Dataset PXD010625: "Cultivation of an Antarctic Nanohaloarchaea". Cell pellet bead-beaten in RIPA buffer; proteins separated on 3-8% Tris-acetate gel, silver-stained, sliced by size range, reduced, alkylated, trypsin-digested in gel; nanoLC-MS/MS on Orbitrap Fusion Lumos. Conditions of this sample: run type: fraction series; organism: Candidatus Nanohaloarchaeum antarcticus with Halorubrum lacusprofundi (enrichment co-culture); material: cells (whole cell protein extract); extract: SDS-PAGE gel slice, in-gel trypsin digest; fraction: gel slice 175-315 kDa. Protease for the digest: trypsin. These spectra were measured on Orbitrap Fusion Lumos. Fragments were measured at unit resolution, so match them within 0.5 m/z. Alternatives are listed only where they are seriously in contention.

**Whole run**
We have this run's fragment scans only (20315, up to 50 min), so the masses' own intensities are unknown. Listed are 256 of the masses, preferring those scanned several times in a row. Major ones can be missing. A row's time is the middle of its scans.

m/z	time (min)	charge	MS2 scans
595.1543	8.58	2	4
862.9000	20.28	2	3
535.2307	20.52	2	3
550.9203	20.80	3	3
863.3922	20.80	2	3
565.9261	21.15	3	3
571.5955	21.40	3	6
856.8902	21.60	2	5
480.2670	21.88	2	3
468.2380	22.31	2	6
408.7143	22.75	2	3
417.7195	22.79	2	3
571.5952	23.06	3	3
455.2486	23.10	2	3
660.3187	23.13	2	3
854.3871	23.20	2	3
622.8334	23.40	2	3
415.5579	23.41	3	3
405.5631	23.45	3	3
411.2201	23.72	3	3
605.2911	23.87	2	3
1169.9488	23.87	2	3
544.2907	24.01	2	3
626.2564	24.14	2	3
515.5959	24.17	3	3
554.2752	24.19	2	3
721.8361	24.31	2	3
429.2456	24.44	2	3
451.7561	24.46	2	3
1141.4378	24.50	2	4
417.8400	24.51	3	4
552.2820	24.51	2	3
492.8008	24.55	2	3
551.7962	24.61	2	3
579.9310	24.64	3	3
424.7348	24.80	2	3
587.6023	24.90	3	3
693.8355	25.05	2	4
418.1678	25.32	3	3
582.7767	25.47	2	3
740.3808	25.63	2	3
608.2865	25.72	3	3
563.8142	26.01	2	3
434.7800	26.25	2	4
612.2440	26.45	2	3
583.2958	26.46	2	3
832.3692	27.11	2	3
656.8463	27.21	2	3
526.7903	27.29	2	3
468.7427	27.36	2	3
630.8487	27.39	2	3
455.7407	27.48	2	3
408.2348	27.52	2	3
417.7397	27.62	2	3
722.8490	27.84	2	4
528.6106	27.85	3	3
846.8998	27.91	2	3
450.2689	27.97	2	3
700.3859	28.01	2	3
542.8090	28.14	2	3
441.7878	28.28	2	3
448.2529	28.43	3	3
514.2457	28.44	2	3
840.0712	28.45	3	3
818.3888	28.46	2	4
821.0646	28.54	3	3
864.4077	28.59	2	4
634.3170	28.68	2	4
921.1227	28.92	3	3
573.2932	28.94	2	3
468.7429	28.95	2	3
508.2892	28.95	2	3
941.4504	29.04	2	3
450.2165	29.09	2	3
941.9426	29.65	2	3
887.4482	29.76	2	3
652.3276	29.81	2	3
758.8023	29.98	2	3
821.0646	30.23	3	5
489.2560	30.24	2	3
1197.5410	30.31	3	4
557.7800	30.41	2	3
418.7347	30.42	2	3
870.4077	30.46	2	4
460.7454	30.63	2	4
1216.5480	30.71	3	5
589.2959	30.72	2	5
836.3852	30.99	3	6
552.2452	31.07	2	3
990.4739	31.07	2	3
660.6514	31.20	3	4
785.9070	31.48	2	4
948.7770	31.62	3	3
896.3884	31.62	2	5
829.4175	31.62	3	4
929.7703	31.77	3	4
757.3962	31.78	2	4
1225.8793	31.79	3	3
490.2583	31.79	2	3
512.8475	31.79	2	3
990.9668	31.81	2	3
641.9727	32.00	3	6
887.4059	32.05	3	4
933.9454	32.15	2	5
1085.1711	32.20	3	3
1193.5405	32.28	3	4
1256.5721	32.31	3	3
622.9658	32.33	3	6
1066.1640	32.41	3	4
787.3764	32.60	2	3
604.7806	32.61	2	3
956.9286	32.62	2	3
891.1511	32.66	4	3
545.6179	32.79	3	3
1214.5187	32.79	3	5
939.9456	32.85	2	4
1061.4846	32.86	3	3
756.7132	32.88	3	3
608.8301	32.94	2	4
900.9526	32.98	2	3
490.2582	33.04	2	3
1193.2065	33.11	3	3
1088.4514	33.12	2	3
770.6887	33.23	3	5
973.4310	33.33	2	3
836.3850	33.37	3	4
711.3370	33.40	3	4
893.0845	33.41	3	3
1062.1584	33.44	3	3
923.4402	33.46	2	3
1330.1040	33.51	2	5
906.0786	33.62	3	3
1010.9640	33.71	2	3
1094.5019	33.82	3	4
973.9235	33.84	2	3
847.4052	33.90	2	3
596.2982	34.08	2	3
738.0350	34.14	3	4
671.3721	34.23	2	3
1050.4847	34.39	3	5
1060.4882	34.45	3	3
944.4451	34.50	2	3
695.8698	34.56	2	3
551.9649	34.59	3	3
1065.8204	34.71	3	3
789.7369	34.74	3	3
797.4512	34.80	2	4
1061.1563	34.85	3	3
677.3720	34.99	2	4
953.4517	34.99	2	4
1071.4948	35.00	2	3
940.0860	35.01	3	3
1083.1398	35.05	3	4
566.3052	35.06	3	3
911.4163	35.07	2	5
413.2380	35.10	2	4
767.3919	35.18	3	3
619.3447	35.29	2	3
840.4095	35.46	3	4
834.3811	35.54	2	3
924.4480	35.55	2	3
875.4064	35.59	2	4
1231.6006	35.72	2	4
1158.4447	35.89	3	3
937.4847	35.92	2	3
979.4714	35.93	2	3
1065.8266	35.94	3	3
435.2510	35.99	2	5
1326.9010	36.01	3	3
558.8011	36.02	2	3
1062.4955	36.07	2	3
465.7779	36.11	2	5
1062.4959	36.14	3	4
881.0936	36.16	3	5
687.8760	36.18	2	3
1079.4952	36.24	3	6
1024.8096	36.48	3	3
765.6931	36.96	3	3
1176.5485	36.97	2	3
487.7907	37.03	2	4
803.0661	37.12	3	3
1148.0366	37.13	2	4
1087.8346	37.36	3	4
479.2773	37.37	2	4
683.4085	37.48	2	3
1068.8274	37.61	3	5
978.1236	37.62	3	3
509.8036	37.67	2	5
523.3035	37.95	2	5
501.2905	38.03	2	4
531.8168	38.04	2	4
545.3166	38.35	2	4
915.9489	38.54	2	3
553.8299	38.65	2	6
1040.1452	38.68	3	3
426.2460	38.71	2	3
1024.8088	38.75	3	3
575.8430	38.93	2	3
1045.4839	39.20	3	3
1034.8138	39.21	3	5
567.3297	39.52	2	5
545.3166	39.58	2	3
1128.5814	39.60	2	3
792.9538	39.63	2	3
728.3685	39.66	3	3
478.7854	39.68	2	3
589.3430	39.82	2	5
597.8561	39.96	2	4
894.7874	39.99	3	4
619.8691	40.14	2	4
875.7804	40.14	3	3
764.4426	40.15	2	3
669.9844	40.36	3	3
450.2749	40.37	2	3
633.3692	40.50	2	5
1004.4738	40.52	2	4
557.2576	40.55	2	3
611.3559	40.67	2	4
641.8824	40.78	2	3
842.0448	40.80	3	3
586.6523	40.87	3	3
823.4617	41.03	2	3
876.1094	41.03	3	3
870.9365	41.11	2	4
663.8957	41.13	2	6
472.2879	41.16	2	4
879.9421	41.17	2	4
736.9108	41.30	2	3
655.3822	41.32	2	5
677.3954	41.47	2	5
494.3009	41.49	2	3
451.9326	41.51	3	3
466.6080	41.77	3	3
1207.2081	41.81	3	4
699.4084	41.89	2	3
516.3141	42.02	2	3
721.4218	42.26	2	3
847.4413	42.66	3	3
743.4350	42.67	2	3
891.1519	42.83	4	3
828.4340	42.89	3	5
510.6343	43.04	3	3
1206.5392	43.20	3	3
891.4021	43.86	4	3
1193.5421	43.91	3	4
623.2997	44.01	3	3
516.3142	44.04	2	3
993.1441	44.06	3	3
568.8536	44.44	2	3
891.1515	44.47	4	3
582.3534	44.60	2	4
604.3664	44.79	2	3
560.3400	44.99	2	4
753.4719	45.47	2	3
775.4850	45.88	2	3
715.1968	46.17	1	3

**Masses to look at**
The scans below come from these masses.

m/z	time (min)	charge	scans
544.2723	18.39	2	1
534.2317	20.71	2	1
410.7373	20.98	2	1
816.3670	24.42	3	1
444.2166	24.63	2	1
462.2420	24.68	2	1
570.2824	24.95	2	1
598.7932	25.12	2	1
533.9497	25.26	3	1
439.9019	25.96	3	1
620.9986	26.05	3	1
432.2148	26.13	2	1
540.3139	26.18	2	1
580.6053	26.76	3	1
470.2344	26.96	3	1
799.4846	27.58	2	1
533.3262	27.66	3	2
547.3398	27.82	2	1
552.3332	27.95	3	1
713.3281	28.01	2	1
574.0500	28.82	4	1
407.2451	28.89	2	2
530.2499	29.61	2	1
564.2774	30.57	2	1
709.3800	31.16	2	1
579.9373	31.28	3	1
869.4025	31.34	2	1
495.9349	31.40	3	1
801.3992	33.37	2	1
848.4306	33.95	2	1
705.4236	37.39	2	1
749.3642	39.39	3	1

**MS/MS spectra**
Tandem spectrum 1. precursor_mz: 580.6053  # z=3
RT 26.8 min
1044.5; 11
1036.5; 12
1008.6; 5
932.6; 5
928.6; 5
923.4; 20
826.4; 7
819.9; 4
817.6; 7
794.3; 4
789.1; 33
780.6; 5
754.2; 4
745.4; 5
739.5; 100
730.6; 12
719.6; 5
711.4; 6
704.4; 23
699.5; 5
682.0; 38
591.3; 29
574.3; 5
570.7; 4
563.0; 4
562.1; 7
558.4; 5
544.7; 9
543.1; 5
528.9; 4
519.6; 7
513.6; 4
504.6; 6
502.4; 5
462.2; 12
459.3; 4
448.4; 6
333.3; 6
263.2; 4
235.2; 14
Assignment: YVDNRDC(cam)ILEEGTR
Posterior probability: 99%
Annotated peaks:
739.5	y12^2
682.0	y11^2
789.1	y13^2
591.3	y5
704.4	y6
923.4	b7
235.2	a2
1036.5	b8
730.6	y12-H2O^2
462.2	y4 or b7^2
817.6	y7
333.3	y3
574.3	y5-NH3
745.4	b6-H2O
263.2	b2

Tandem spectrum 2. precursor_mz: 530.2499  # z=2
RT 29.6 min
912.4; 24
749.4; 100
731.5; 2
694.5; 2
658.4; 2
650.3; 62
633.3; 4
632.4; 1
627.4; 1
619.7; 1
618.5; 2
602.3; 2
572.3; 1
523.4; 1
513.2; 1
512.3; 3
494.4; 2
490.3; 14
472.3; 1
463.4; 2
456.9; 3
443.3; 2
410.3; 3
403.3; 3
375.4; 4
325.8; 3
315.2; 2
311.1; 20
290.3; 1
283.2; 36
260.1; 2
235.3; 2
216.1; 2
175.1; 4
Assignment: FYVC(cam)SLDR
Posterior probability: 99%
Annotated peaks:
749.4	y6
650.3	y5
283.2	a2
912.4	y7
311.1	b2
490.3	y4
375.4	y6^2
175.1	y1
633.3	y5-NH3
410.3	b3
403.3	y3
325.8	y5^2
456.9	y7^2

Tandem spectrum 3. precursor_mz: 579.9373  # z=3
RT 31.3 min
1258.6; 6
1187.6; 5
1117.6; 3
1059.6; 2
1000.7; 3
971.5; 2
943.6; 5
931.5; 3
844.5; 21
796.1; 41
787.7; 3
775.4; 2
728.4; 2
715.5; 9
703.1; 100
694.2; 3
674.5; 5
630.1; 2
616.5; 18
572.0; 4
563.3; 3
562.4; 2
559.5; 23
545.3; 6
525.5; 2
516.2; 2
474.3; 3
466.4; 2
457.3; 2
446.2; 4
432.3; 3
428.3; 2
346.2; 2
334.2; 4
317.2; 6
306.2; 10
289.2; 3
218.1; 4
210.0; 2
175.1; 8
Assignment: FWGDDWRTAEQGAAK
Posterior probability: 99%
Annotated peaks:
703.1	y13^2
796.1	y14^2
559.5	y10^2 or b9-H2O^2
616.5	y11^2
306.2	a2
334.2	b2
218.1	y2
931.5	y9
474.3	y5
1117.6	y10
289.2	y3
775.4	y8
346.2	y4

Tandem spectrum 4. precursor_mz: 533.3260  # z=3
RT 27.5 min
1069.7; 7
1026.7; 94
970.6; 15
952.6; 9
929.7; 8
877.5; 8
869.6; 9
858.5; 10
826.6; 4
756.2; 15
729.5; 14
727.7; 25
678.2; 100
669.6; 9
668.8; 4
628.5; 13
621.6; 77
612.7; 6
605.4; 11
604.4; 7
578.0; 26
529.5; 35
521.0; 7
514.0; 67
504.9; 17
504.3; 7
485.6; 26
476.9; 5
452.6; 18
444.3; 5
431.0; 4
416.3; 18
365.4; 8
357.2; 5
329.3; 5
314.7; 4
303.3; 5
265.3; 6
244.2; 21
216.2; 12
Assignment: SGVISKPAETVLLKR
Posterior probability: 99%
Annotated peaks:
678.2	y12^2
1026.7	y9
621.6	y11^2
514.0	y9^2
529.5	y4
578.0	y10^2
485.6	y13^3 or b10^2
727.7	y13^2
244.2	b3
452.6	y12^3
416.3	y3
970.6	b10
756.2	y14^2
729.5	y6
628.5	y5
216.2	a3
858.5	y7
952.6	b10-H2O
869.6	b9
365.4	y6^2
929.7	y8
1069.7	b11
612.7	y11-H2O^2
265.3	y4^2
303.3	y2
476.9	b10-H2O^2
444.3	b5
329.3	a4
357.2	b4

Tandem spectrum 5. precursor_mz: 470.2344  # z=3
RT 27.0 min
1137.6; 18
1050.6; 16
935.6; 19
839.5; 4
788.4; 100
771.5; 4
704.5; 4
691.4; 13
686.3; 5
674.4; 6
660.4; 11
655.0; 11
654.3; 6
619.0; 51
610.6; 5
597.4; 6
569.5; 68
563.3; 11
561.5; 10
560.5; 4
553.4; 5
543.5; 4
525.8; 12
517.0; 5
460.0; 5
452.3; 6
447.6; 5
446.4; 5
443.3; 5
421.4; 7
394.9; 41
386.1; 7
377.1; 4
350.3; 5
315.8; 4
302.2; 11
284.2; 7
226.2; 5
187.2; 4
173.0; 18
Assignment: TAVSDFPQMREK
Posterior probability: 99%
Annotated peaks:
788.4	y6
569.5	y9^2
619.0	y10^2
394.9	y6^2
935.6	y7
1137.6	y9
173.0	b2
1050.6	y8
691.4	y5
525.8	y8^2
302.2	b6-H2O^2
563.3	y4
674.4	y5-NH3
654.3	y11^2
517.0	y8-H2O^2
771.5	y6-NH3
560.5	y9-H2O^2

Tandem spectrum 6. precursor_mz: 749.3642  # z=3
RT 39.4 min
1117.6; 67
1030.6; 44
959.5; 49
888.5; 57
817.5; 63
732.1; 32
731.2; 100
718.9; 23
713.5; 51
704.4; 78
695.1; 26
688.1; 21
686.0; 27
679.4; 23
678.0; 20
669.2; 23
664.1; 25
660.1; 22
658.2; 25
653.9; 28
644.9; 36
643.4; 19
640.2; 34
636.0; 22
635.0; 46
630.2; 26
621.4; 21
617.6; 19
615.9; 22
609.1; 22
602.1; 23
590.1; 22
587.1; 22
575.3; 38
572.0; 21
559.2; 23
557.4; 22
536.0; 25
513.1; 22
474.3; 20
Assignment: TAGVDDVTAGDDVAAALETAVER
Posterior probability: 90%
Annotated peaks:
704.4	y6
1117.6	b12
817.5	y7
888.5	y8
959.5	y9
1030.6	y10
575.3	y5
559.2	b6
609.1	b13^2
474.3	y4

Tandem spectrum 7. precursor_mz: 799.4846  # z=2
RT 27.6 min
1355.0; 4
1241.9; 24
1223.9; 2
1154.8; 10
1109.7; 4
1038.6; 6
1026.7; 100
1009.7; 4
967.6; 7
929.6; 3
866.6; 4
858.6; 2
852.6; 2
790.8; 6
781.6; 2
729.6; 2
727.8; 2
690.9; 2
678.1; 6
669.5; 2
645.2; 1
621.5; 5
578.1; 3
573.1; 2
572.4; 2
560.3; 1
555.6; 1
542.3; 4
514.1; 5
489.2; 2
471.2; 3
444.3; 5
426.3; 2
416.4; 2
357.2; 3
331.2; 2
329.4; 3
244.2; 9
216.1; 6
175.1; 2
Same neutral mass as scan 4, in a different charge state and at about the same time. The peaks in common include scan 4's b5, y6, y8, y9, y9^2, y10^2, y11^2 and y12^2.
Assignment: SGVISKPAETVLLKR
Posterior probability: 99%
Annotated peaks:
1026.7	y9
1241.9	y11
1154.8	y10
244.2	b3
790.8	precursor-H2O^2
678.1	y12^2
216.1	a3
444.3	b5
621.5	y11^2
514.1	y9^2
1355.0	y12
1009.7	y9-NH3
357.2	b4
329.4	a4
578.1	y10^2
929.6	y8
729.6	y6
175.1	y1
572.4	b6
426.3	b5-H2O
669.5	b7

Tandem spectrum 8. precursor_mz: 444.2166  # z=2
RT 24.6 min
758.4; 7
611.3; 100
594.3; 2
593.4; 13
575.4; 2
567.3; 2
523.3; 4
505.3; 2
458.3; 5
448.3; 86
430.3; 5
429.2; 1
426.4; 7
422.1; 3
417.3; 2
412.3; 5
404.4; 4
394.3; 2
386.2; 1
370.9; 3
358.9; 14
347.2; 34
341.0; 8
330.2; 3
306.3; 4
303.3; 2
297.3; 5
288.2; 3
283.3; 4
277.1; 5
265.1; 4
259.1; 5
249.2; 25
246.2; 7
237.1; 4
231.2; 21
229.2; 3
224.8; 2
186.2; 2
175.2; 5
Assignment: EFYTTAR
Posterior probability: 99%
Annotated peaks:
611.3	y5
448.3	y4
347.2	y3
249.2	a2
593.4	y5-H2O
758.4	y6
246.2	y2
277.1	b2
175.2	y1
259.1	b2-H2O
430.3	y4-H2O
412.3	a3
523.3	b4-H2O
306.3	y5^2
330.2	y3-NH3
422.1	b3-H2O
229.2	y2-NH3

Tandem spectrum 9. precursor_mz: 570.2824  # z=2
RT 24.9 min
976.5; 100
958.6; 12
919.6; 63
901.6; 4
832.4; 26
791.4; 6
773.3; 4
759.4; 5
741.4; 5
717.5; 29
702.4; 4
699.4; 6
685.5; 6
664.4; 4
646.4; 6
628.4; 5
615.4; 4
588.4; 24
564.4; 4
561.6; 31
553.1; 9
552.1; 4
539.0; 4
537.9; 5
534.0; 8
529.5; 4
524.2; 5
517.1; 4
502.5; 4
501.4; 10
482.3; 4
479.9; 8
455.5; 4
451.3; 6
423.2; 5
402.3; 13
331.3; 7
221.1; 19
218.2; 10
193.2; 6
Assignment: YGSDESVAIAK
Posterior probability: 99%
Annotated peaks:
976.5	y10
919.6	y9
561.6	precursor-H2O^2
717.5	y7
832.4	y8
588.4	y6
221.1	b2
402.3	y4
958.6	y10-H2O
218.2	y2
501.4	y5
331.3	y3
699.4	y7-H2O
193.2	a2
791.4	b8-H2O
423.2	b4
901.6	y9-H2O
502.5	y5 M+1

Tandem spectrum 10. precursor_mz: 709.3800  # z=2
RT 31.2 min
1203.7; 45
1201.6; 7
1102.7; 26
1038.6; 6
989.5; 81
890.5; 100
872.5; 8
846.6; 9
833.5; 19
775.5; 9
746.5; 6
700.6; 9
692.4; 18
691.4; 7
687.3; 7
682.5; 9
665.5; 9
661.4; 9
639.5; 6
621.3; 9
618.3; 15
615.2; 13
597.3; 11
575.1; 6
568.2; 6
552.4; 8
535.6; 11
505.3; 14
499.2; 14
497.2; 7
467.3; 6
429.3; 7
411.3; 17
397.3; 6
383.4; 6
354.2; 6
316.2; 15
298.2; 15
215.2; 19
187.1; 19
Assignment: TLTIVGSQLGDEGK
Posterior probability: 99%
Annotated peaks:
890.5	y9
989.5	y10
1203.7	y12
1102.7	y11
187.1	a2 or y2-NH3
215.2	b2
833.5	y8
411.3	b4-H2O
618.3	y6
316.2	b3 or y3-NH3
298.2	b3-H2O
505.3	y5
700.6	precursor-H2O^2
872.5	y9-H2O
429.3	b4
746.5	y7

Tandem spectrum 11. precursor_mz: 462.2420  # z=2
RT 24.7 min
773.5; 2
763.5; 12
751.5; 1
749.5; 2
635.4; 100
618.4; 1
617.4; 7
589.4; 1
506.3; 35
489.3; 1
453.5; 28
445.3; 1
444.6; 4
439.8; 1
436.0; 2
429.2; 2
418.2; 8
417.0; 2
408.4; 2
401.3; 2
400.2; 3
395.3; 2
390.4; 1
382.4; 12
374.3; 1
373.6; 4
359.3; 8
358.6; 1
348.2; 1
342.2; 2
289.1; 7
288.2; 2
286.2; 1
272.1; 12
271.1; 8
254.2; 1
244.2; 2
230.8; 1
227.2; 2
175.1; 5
Assignment: C(cam)KEFALR
Posterior probability: 99%
Annotated peaks:
635.4	y5
506.3	y4
453.5	precursor-H2O^2
272.1	b2-NH3
763.5	y6
382.4	y6^2
418.2	b3
271.1	b2-H2O
359.3	y3
617.4	y5-H2O
289.1	b2
175.1	y1
400.2	b3-H2O
749.5	b6
288.2	y2
618.4	y5-H2O M+1

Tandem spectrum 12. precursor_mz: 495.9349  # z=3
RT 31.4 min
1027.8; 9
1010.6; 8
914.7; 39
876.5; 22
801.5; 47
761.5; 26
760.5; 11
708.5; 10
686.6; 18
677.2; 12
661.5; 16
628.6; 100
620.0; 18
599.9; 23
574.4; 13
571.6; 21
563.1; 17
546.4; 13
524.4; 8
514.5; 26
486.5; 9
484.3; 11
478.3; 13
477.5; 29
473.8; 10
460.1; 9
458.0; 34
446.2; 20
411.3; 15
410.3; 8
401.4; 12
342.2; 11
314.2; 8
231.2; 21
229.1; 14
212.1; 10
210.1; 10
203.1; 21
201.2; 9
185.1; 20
Assignment: DDGGNLLNLKEAVK
Posterior probability: 99%
Annotated peaks:
628.6	y12^2
801.5	y7
914.7	y8
458.0	y8^2
514.5	y9^2
599.9	y11^2
231.2	b2
571.6	y10^2
203.1	a2
446.2	y4
661.5	b13-H2O^2
229.1	y2-NH3
574.4	y5
401.4	y7^2
1027.8	y9

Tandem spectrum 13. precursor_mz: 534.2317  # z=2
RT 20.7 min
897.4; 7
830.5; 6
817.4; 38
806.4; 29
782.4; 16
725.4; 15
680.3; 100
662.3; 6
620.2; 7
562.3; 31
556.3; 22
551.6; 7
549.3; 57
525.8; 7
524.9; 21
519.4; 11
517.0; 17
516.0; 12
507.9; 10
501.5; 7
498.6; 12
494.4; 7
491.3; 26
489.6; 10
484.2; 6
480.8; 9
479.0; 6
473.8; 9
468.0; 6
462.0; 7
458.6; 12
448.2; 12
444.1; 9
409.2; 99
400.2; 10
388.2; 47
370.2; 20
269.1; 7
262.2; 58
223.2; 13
Assignment: SYHMTADSR
Posterior probability: 99%
Annotated peaks:
680.3	y6
409.2	y7^2
262.2	y2
549.3	y5
388.2	b3
817.4	y7
806.4	b7
370.2	b3-H2O
223.2	a2
448.2	y4
519.4	b4
620.2	b5
662.3	y6-H2O

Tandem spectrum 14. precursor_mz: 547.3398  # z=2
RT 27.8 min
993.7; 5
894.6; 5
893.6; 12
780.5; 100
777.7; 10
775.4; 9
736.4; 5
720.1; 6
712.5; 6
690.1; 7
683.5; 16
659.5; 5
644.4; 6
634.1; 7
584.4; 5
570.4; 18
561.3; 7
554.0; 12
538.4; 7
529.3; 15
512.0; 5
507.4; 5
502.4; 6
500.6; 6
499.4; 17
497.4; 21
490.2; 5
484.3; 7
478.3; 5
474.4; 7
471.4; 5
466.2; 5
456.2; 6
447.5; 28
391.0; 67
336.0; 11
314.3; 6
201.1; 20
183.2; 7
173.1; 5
Assignment: AELPLAPVKR
Posterior probability: 98%
Annotated peaks:
780.5	y7
391.0	y7^2
447.5	y8^2
201.1	b2
570.4	y5
499.4	y4
683.5	y6
893.6	y8
538.4	precursor-H2O^2
183.2	b2-H2O
314.3	b3
512.0	y9^2
894.6	y8 M+1
173.1	a2

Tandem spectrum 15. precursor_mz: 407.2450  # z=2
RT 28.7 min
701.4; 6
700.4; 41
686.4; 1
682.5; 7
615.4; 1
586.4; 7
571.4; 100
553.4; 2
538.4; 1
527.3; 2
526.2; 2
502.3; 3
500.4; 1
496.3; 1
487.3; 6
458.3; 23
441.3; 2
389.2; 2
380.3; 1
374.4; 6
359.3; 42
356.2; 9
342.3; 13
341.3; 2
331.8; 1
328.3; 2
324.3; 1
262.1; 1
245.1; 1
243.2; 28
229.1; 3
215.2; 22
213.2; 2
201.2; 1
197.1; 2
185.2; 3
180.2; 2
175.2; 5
Assignment: LELVPSR
Posterior probability: 99%
Annotated peaks:
571.4	y5
359.3	y3
700.4	y6
243.2	b2
458.3	y4
215.2	a2
356.2	b3
682.5	y6-H2O
701.4	y6 M+1
175.2	y1
328.3	a3
341.3	y3-H2O

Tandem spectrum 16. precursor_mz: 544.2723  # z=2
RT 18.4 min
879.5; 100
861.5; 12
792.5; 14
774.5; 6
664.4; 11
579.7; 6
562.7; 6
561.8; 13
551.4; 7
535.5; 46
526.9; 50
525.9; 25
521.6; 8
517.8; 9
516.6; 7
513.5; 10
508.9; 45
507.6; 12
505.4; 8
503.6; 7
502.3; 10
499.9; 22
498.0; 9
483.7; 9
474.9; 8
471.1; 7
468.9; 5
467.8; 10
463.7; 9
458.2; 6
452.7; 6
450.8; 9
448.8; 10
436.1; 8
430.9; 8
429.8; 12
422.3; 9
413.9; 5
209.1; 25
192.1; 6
Assignment: AHSQLETSSK
Posterior probability: 99%
Annotated peaks:
879.5	y8
535.5	precursor-H2O^2
508.9	y9^2
209.1	b2
499.9	y9-H2O^2
792.5	y7
861.5	y8-H2O
664.4	y6
422.3	y4
551.4	y5
774.5	y7-H2O

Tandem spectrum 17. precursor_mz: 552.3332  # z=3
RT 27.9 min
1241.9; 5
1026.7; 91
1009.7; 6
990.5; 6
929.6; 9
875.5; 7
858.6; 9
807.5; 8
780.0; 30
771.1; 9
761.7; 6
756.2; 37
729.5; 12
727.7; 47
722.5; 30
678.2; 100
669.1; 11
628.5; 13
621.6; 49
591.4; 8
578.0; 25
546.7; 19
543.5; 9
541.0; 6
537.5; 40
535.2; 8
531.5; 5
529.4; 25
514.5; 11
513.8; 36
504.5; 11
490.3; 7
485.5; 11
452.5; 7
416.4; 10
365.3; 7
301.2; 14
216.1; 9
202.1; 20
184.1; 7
Relative to scan 4, this peptide measures about 57.02 Da heavier. Shared peaks include that scan's y9, y9^2, y10^2, y11^2, y12^2, y12^3, y13^2 and y14^2. Moved by the same mass: that scan's b3 to 301.2.
Assignment: (cam)-SGVISKPAETVLLKR
Posterior probability: 85%
Lower-ranked matches: something else 15%
Annotated peaks:
678.2	y12^2
1026.7	y9
621.6	y11^2
727.7	y13^2
756.2	y14^2
513.8	y9^2
529.4	y4
578.0	y10^2
202.1	b2
546.7	precursor-H2O^3
301.2	b3
628.5	y5
729.5	y6
514.5	b10^2
485.5	y13^3
504.5	y14^3
669.1	y12-H2O^2
416.4	y3
929.6	y8
858.6	y7
365.3	y6^2
452.5	y12^3
184.1	b2-H2O
1241.9	y11

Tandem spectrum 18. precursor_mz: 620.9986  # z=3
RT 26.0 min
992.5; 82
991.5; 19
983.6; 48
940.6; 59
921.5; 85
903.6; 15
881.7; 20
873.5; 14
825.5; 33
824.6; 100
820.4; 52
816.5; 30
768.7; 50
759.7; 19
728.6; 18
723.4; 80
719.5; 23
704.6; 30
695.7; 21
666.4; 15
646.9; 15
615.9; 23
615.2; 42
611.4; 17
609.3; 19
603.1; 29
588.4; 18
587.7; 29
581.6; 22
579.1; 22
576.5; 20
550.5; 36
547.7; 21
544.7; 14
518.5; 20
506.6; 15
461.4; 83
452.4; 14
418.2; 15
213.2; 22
Assignment: VLLKDEGANPTGTFKDR
Posterior probability: 99%
Annotated peaks:
824.6	y7 or y15^2
921.5	y8
461.4	y8^2
723.4	y6
940.6	b9
768.7	y14^2
615.2	precursor-H2O^3
550.5	y15^3
704.6	y13^2
213.2	b2
881.7	y16^2
518.5	y9^2
646.9	y12^2
418.2	y3
666.4	y5
452.4	y8-H2O^2

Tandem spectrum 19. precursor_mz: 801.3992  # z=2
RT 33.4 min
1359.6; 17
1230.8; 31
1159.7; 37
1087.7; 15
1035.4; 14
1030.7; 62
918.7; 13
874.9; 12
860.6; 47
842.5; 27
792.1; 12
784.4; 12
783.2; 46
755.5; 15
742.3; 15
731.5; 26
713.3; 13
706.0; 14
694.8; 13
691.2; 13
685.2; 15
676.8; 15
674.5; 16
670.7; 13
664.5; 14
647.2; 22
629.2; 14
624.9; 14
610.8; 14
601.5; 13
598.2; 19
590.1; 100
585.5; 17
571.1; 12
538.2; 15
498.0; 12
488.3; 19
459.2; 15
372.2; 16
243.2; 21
Assignment: IEEAEGIEGADDLLK
Posterior probability: 99%
Annotated peaks:
1030.7	y10
860.6	y8
1159.7	y11
1230.8	y12
842.5	y8-H2O
731.5	y7
243.2	b2
488.3	y4
1359.6	y13
585.5	y5-H2O
372.2	b3
674.5	y6
742.3	b7
629.2	b6
601.5	a6

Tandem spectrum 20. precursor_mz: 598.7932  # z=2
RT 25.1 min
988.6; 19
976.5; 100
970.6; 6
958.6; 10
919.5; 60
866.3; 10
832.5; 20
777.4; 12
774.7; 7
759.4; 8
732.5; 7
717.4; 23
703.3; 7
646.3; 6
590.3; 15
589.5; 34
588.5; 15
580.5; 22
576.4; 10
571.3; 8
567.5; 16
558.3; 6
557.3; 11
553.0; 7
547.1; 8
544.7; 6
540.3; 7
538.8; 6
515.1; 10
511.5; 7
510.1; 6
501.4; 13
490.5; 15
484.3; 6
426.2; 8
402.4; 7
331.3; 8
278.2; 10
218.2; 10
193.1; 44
Compared with scan 9, this peptide measures about 57.02 Da heavier. Shared peaks include scan 9's y3, y4, y5, y6, y7, y8, y9 and y10. Shifted by that mass: that scan's b2 to 278.2.
Assignment: (cam)-YGSDESVAIAK
Posterior probability: 60%
Lower-ranked matches: something else 40%
Annotated peaks:
976.5	y10
919.5	y9
193.1	a1
589.5	precursor-H2O^2
717.4	y7
832.5	y8
588.5	y6
501.4	y5
777.4	b7-H2O
278.2	b2
218.2	y2
866.3	b8
331.3	y3
571.3	y6-NH3
402.4	y4
484.3	y5-NH3

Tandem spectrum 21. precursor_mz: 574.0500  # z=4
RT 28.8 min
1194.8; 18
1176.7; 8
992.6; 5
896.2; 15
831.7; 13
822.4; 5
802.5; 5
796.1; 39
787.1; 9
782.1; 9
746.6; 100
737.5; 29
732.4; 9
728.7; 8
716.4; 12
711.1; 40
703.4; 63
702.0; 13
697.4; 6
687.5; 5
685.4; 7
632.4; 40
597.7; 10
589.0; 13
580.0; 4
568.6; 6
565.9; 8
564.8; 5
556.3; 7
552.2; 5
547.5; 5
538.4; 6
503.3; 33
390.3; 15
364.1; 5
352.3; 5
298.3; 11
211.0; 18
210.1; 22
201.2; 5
Assignment: EVVEERLHTTPEAVAELNTR
Posterior probability: 90%
Annotated peaks:
746.6	b13^2
703.4	y6
632.4	y5
711.1	b12^2
796.1	b14^2
503.3	y4
737.5	b13-H2O^2
1194.8	b10
896.2	b16^2
390.3	y3
831.7	b15^2
589.0	b10-H2O^2
702.0	b12-H2O^2
597.7	b10^2 or b16^3
787.1	b14-H2O^2
1176.7	b10-H2O
685.4	y6-H2O
352.3	y6^2
992.6	b8
802.5	y7
201.2	a2
822.4	b15-H2O^2
547.5	b9^2

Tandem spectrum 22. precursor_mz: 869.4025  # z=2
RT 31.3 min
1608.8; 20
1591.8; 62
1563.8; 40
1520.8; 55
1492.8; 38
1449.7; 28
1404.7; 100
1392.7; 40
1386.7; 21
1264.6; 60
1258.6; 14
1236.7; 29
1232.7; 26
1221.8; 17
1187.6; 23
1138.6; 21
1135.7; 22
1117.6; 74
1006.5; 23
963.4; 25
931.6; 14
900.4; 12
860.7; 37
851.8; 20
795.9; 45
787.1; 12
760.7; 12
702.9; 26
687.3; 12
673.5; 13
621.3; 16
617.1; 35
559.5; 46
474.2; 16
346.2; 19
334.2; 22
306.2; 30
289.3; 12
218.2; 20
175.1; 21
The same neutral mass as scan 3, at another charge and at about the same time. The peaks in common include scan 3's y2, y3, y4, y5, y9, y10, y13^2 and y14^2.
Assignment: FWGDDWRTAEQGAAK
Posterior probability: 99%
Annotated peaks:
1404.7	y13
1117.6	y10
1591.8	b14
1264.6	b10
1520.8	b13
559.5	y10^2
795.9	y14^2
1392.7	b11
1492.8	a13
860.7	precursor-H2O^2
617.1	y11^2
306.2	a2
1236.7	a10
1449.7	b12
702.9	y13^2
1232.7	y11
963.4	b7
334.2	b2
1135.7	b9
1386.7	y13-H2O
218.2	y2
346.2	y4
474.2	y5
621.3	b5
931.6	y9
289.3	y3
787.1	y14-H2O^2

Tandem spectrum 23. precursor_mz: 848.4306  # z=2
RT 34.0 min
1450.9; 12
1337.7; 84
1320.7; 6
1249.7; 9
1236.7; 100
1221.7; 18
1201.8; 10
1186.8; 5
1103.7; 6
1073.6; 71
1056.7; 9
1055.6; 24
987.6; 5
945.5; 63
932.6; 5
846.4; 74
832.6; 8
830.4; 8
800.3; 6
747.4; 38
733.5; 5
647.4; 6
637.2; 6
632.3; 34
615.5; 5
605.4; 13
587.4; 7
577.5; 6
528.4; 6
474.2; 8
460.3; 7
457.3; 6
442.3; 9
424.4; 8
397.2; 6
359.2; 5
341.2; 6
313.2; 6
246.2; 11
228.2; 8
Assignment: SGTLTYQVVDNLTER
Posterior probability: 99%
Annotated peaks:
1236.7	y10
1337.7	y11
846.4	y7
1073.6	y9
945.5	y8
747.4	y6
632.3	y5
1055.6	y9-H2O
605.4	b6-H2O
1450.9	y12
246.2	b3
442.3	b5-H2O
1056.7	y9-H2O M+1
832.6	b8-H2O
228.2	b3-H2O
460.3	b5
1320.7	y11-NH3
528.4	y9-H2O^2
341.2	b4-H2O
733.5	b7-H2O
359.2	b4
615.5	y5-NH3
932.6	b9-NH3

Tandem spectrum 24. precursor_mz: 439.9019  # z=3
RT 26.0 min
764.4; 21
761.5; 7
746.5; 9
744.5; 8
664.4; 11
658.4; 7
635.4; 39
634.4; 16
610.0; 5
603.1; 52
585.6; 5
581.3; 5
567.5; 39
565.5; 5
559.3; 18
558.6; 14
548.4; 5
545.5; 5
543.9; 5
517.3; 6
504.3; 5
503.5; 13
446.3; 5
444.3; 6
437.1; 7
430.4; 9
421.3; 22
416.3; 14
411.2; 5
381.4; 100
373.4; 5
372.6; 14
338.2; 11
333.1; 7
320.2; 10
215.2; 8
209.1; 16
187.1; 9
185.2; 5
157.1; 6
Assignment: LAQEDPSFRVR
Posterior probability: 99%
Annotated peaks:
381.4	y6^2
603.1	y10^2
567.5	y9^2
559.3	y4-H2O
558.6	y9-H2O^2
503.5	y8^2
664.4	y5
430.4	y3
744.5	y6-NH3
761.5	y6
185.2	b2

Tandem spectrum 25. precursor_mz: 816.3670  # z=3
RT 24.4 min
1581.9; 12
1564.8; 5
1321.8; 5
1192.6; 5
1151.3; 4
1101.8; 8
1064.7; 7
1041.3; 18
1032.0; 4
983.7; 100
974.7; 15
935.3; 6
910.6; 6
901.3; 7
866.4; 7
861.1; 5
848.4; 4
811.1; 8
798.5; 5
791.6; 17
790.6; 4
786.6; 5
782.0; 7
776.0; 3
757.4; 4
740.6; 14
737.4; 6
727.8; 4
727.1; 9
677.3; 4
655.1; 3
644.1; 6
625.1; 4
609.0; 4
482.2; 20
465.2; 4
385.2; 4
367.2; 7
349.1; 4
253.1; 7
Assignment: NDHDPGTEPYEQYDRQQGAVK
Posterior probability: 99%
Annotated peaks:
983.7	y17^2
482.2	b4
1041.3	y18^2
791.6	y13^2
974.7	y17-H2O^2
1581.9	y13
1101.8	b19^2
367.2	b3
866.4	b8
1064.7	y9
737.4	b7
786.6	y7
1192.6	y10
1321.8	y11
1564.8	y13-NH3
465.2	b4-NH3
1151.3	b20^2
349.1	b3-H2O
1032.0	y18-H2O^2
848.4	b8-H2O

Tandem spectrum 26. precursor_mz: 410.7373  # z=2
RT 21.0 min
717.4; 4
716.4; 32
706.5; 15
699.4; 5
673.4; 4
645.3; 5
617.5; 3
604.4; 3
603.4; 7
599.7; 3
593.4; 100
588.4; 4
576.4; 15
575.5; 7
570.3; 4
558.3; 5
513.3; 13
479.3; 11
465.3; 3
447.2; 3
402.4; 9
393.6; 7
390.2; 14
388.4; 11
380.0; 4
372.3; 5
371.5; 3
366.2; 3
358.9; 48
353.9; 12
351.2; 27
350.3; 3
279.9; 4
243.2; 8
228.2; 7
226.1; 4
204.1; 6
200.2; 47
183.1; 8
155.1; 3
Assignment: NINKFGK
Posterior probability: 90%
Annotated peaks:
593.4	y5
200.2	a2
351.2	y3
576.4	y5-NH3
706.5	y6
353.9	y6^2
479.3	y4
228.2	b2
204.1	y2
617.5	b5

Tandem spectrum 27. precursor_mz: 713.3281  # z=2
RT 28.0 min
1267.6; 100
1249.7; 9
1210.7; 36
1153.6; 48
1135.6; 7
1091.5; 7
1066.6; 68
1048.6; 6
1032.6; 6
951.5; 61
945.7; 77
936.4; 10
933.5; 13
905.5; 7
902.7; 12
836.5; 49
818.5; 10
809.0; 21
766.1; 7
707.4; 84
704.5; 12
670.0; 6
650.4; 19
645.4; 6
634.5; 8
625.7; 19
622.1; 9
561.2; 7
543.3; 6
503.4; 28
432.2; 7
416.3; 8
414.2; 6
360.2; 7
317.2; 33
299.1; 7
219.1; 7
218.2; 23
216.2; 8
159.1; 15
Assignment: AGGSSDDEGFSVVAK
Posterior probability: 99%
Annotated peaks:
707.4	y7
1066.6	y10
951.5	y9
836.5	y8
1153.6	y11
317.2	y3
503.4	y5
218.2	y2
650.4	y6
933.5	y9-H2O
704.5	precursor-H2O^2
818.5	y8-H2O
416.3	y4
299.1	y3-H2O
905.5	b10-H2O
1135.6	y11-H2O
1091.5	b12-H2O
360.2	b5
1048.6	y10-H2O

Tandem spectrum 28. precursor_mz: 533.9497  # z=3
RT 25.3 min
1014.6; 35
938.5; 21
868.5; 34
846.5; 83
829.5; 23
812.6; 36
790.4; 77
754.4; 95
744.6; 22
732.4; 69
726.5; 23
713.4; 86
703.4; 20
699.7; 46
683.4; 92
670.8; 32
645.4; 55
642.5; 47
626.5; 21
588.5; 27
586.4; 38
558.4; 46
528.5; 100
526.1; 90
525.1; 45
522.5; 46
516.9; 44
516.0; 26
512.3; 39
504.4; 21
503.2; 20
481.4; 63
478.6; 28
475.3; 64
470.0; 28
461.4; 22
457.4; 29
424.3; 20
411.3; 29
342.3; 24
Assignment: RLLENGANSSFVHR
Posterior probability: 99%
Annotated peaks:
754.4	b7
683.4	b6
713.4	b13^2
846.5	y7
732.4	y6
645.4	y5
558.4	y4
512.3	b4
868.5	b8
411.3	y3
478.6	b9^2
342.3	b6^2
626.5	b5
938.5	b9-NH3

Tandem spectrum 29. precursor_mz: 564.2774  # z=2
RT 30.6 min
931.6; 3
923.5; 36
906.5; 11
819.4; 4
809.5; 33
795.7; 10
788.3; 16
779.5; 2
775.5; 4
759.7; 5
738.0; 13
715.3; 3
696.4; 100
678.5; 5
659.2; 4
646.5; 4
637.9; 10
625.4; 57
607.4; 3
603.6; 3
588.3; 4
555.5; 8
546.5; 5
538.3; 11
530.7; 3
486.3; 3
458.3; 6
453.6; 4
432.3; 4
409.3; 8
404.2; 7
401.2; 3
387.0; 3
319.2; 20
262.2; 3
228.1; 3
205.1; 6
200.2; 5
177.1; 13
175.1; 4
Assignment: GFNLASEYAR
Posterior probability: 99%
Annotated peaks:
696.4	y6
625.4	y5
923.5	y8
809.5	y7
319.2	b3
177.1	a2
906.5	y8-NH3
538.3	y4
555.5	precursor-H2O^2
409.3	y3
404.2	a4
205.1	b2
678.5	y6-H2O
432.3	b4
175.1	y1
228.1	y2-H2O
486.3	b5-NH3
607.4	y5-H2O

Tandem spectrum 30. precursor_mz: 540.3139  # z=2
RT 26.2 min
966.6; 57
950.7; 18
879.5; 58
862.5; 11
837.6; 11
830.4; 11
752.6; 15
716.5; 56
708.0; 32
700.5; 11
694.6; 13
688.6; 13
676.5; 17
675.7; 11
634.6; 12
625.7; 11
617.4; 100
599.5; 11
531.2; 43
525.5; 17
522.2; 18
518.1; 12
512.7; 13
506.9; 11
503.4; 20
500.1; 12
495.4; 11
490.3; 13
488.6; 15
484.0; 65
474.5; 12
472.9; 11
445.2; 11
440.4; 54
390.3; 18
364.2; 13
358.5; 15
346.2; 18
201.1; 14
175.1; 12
Assignment: LSYVNLSRK
Posterior probability: 99%
Annotated peaks:
617.4	y5
484.0	y8^2
879.5	y7
966.6	y8
716.5	y6
440.4	y7^2
531.2	precursor-H2O^2
503.4	y4
390.3	y3
346.2	b3-H2O
201.1	b2
364.2	b3
862.5	y7-NH3

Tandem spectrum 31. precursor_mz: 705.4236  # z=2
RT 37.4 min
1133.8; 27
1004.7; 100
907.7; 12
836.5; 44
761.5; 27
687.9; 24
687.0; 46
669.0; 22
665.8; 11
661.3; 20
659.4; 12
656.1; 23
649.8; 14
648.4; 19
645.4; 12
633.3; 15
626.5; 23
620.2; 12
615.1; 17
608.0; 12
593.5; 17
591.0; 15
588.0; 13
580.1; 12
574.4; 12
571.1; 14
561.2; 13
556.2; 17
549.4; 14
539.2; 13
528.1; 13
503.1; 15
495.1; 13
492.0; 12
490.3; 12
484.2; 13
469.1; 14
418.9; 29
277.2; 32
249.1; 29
Assignment: IYEPAPIAVVLPK
Posterior probability: 99%
Annotated peaks:
1004.7	y10
836.5	y8
277.2	b2
249.1	a2
418.9	y8^2
1133.8	y11
626.5	y6
503.1	y10^2 or b4
907.7	y9
574.4	b5

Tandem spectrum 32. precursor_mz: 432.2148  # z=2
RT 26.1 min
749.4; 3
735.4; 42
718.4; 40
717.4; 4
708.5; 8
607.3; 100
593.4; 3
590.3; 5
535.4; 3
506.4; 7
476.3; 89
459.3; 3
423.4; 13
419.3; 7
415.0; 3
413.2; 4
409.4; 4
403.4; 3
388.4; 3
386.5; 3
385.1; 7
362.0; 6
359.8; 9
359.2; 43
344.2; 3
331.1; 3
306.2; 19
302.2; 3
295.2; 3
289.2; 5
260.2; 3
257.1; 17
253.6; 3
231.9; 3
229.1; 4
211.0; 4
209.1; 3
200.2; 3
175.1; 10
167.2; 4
Assignment: GAQMAVMR
Posterior probability: 99%
Annotated peaks:
607.3	y5
476.3	y4
735.4	y6
718.4	y6-NH3
306.2	y2
257.1	b3
423.4	precursor-H2O^2
175.1	y1
289.2	y2-NH3
590.3	y5-NH3
717.4	y6-H2O
229.1	a3

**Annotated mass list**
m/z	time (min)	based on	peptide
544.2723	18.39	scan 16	AHSQLETSSK
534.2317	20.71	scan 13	SYHMTADSR
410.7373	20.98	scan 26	NINKFGK
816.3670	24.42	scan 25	NDHDPGTEPYEQYDRQQGAVK
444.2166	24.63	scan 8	EFYTTAR
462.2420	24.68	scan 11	C(cam)KEFALR
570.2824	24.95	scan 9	YGSDESVAIAK
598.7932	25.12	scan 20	(cam)-YGSDESVAIAK (uncertain)
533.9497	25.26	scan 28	RLLENGANSSFVHR
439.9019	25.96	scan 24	LAQEDPSFRVR
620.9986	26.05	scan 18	VLLKDEGANPTGTFKDR
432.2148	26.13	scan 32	GAQMAVMR
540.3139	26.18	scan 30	LSYVNLSRK
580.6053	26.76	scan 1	YVDNRDC(cam)ILEEGTR
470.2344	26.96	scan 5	TAVSDFPQMREK
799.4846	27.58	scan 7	SGVISKPAETVLLKR
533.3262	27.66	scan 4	SGVISKPAETVLLKR
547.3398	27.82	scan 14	AELPLAPVKR
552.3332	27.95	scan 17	(cam)-SGVISKPAETVLLKR
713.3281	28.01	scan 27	AGGSSDDEGFSVVAK
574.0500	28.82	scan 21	EVVEERLHTTPEAVAELNTR
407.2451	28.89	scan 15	LELVPSR
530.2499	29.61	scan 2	FYVC(cam)SLDR
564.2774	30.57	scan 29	GFNLASEYAR
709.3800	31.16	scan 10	TLTIVGSQLGDEGK
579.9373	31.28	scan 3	FWGDDWRTAEQGAAK
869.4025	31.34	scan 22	FWGDDWRTAEQGAAK
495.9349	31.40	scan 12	DDGGNLLNLKEAVK
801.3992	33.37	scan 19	IEEAEGIEGADDLLK
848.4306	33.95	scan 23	SGTLTYQVVDNLTER
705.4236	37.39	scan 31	IYEPAPIAVVLPK
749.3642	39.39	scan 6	TAGVDDVTAGDDVAAALETAVER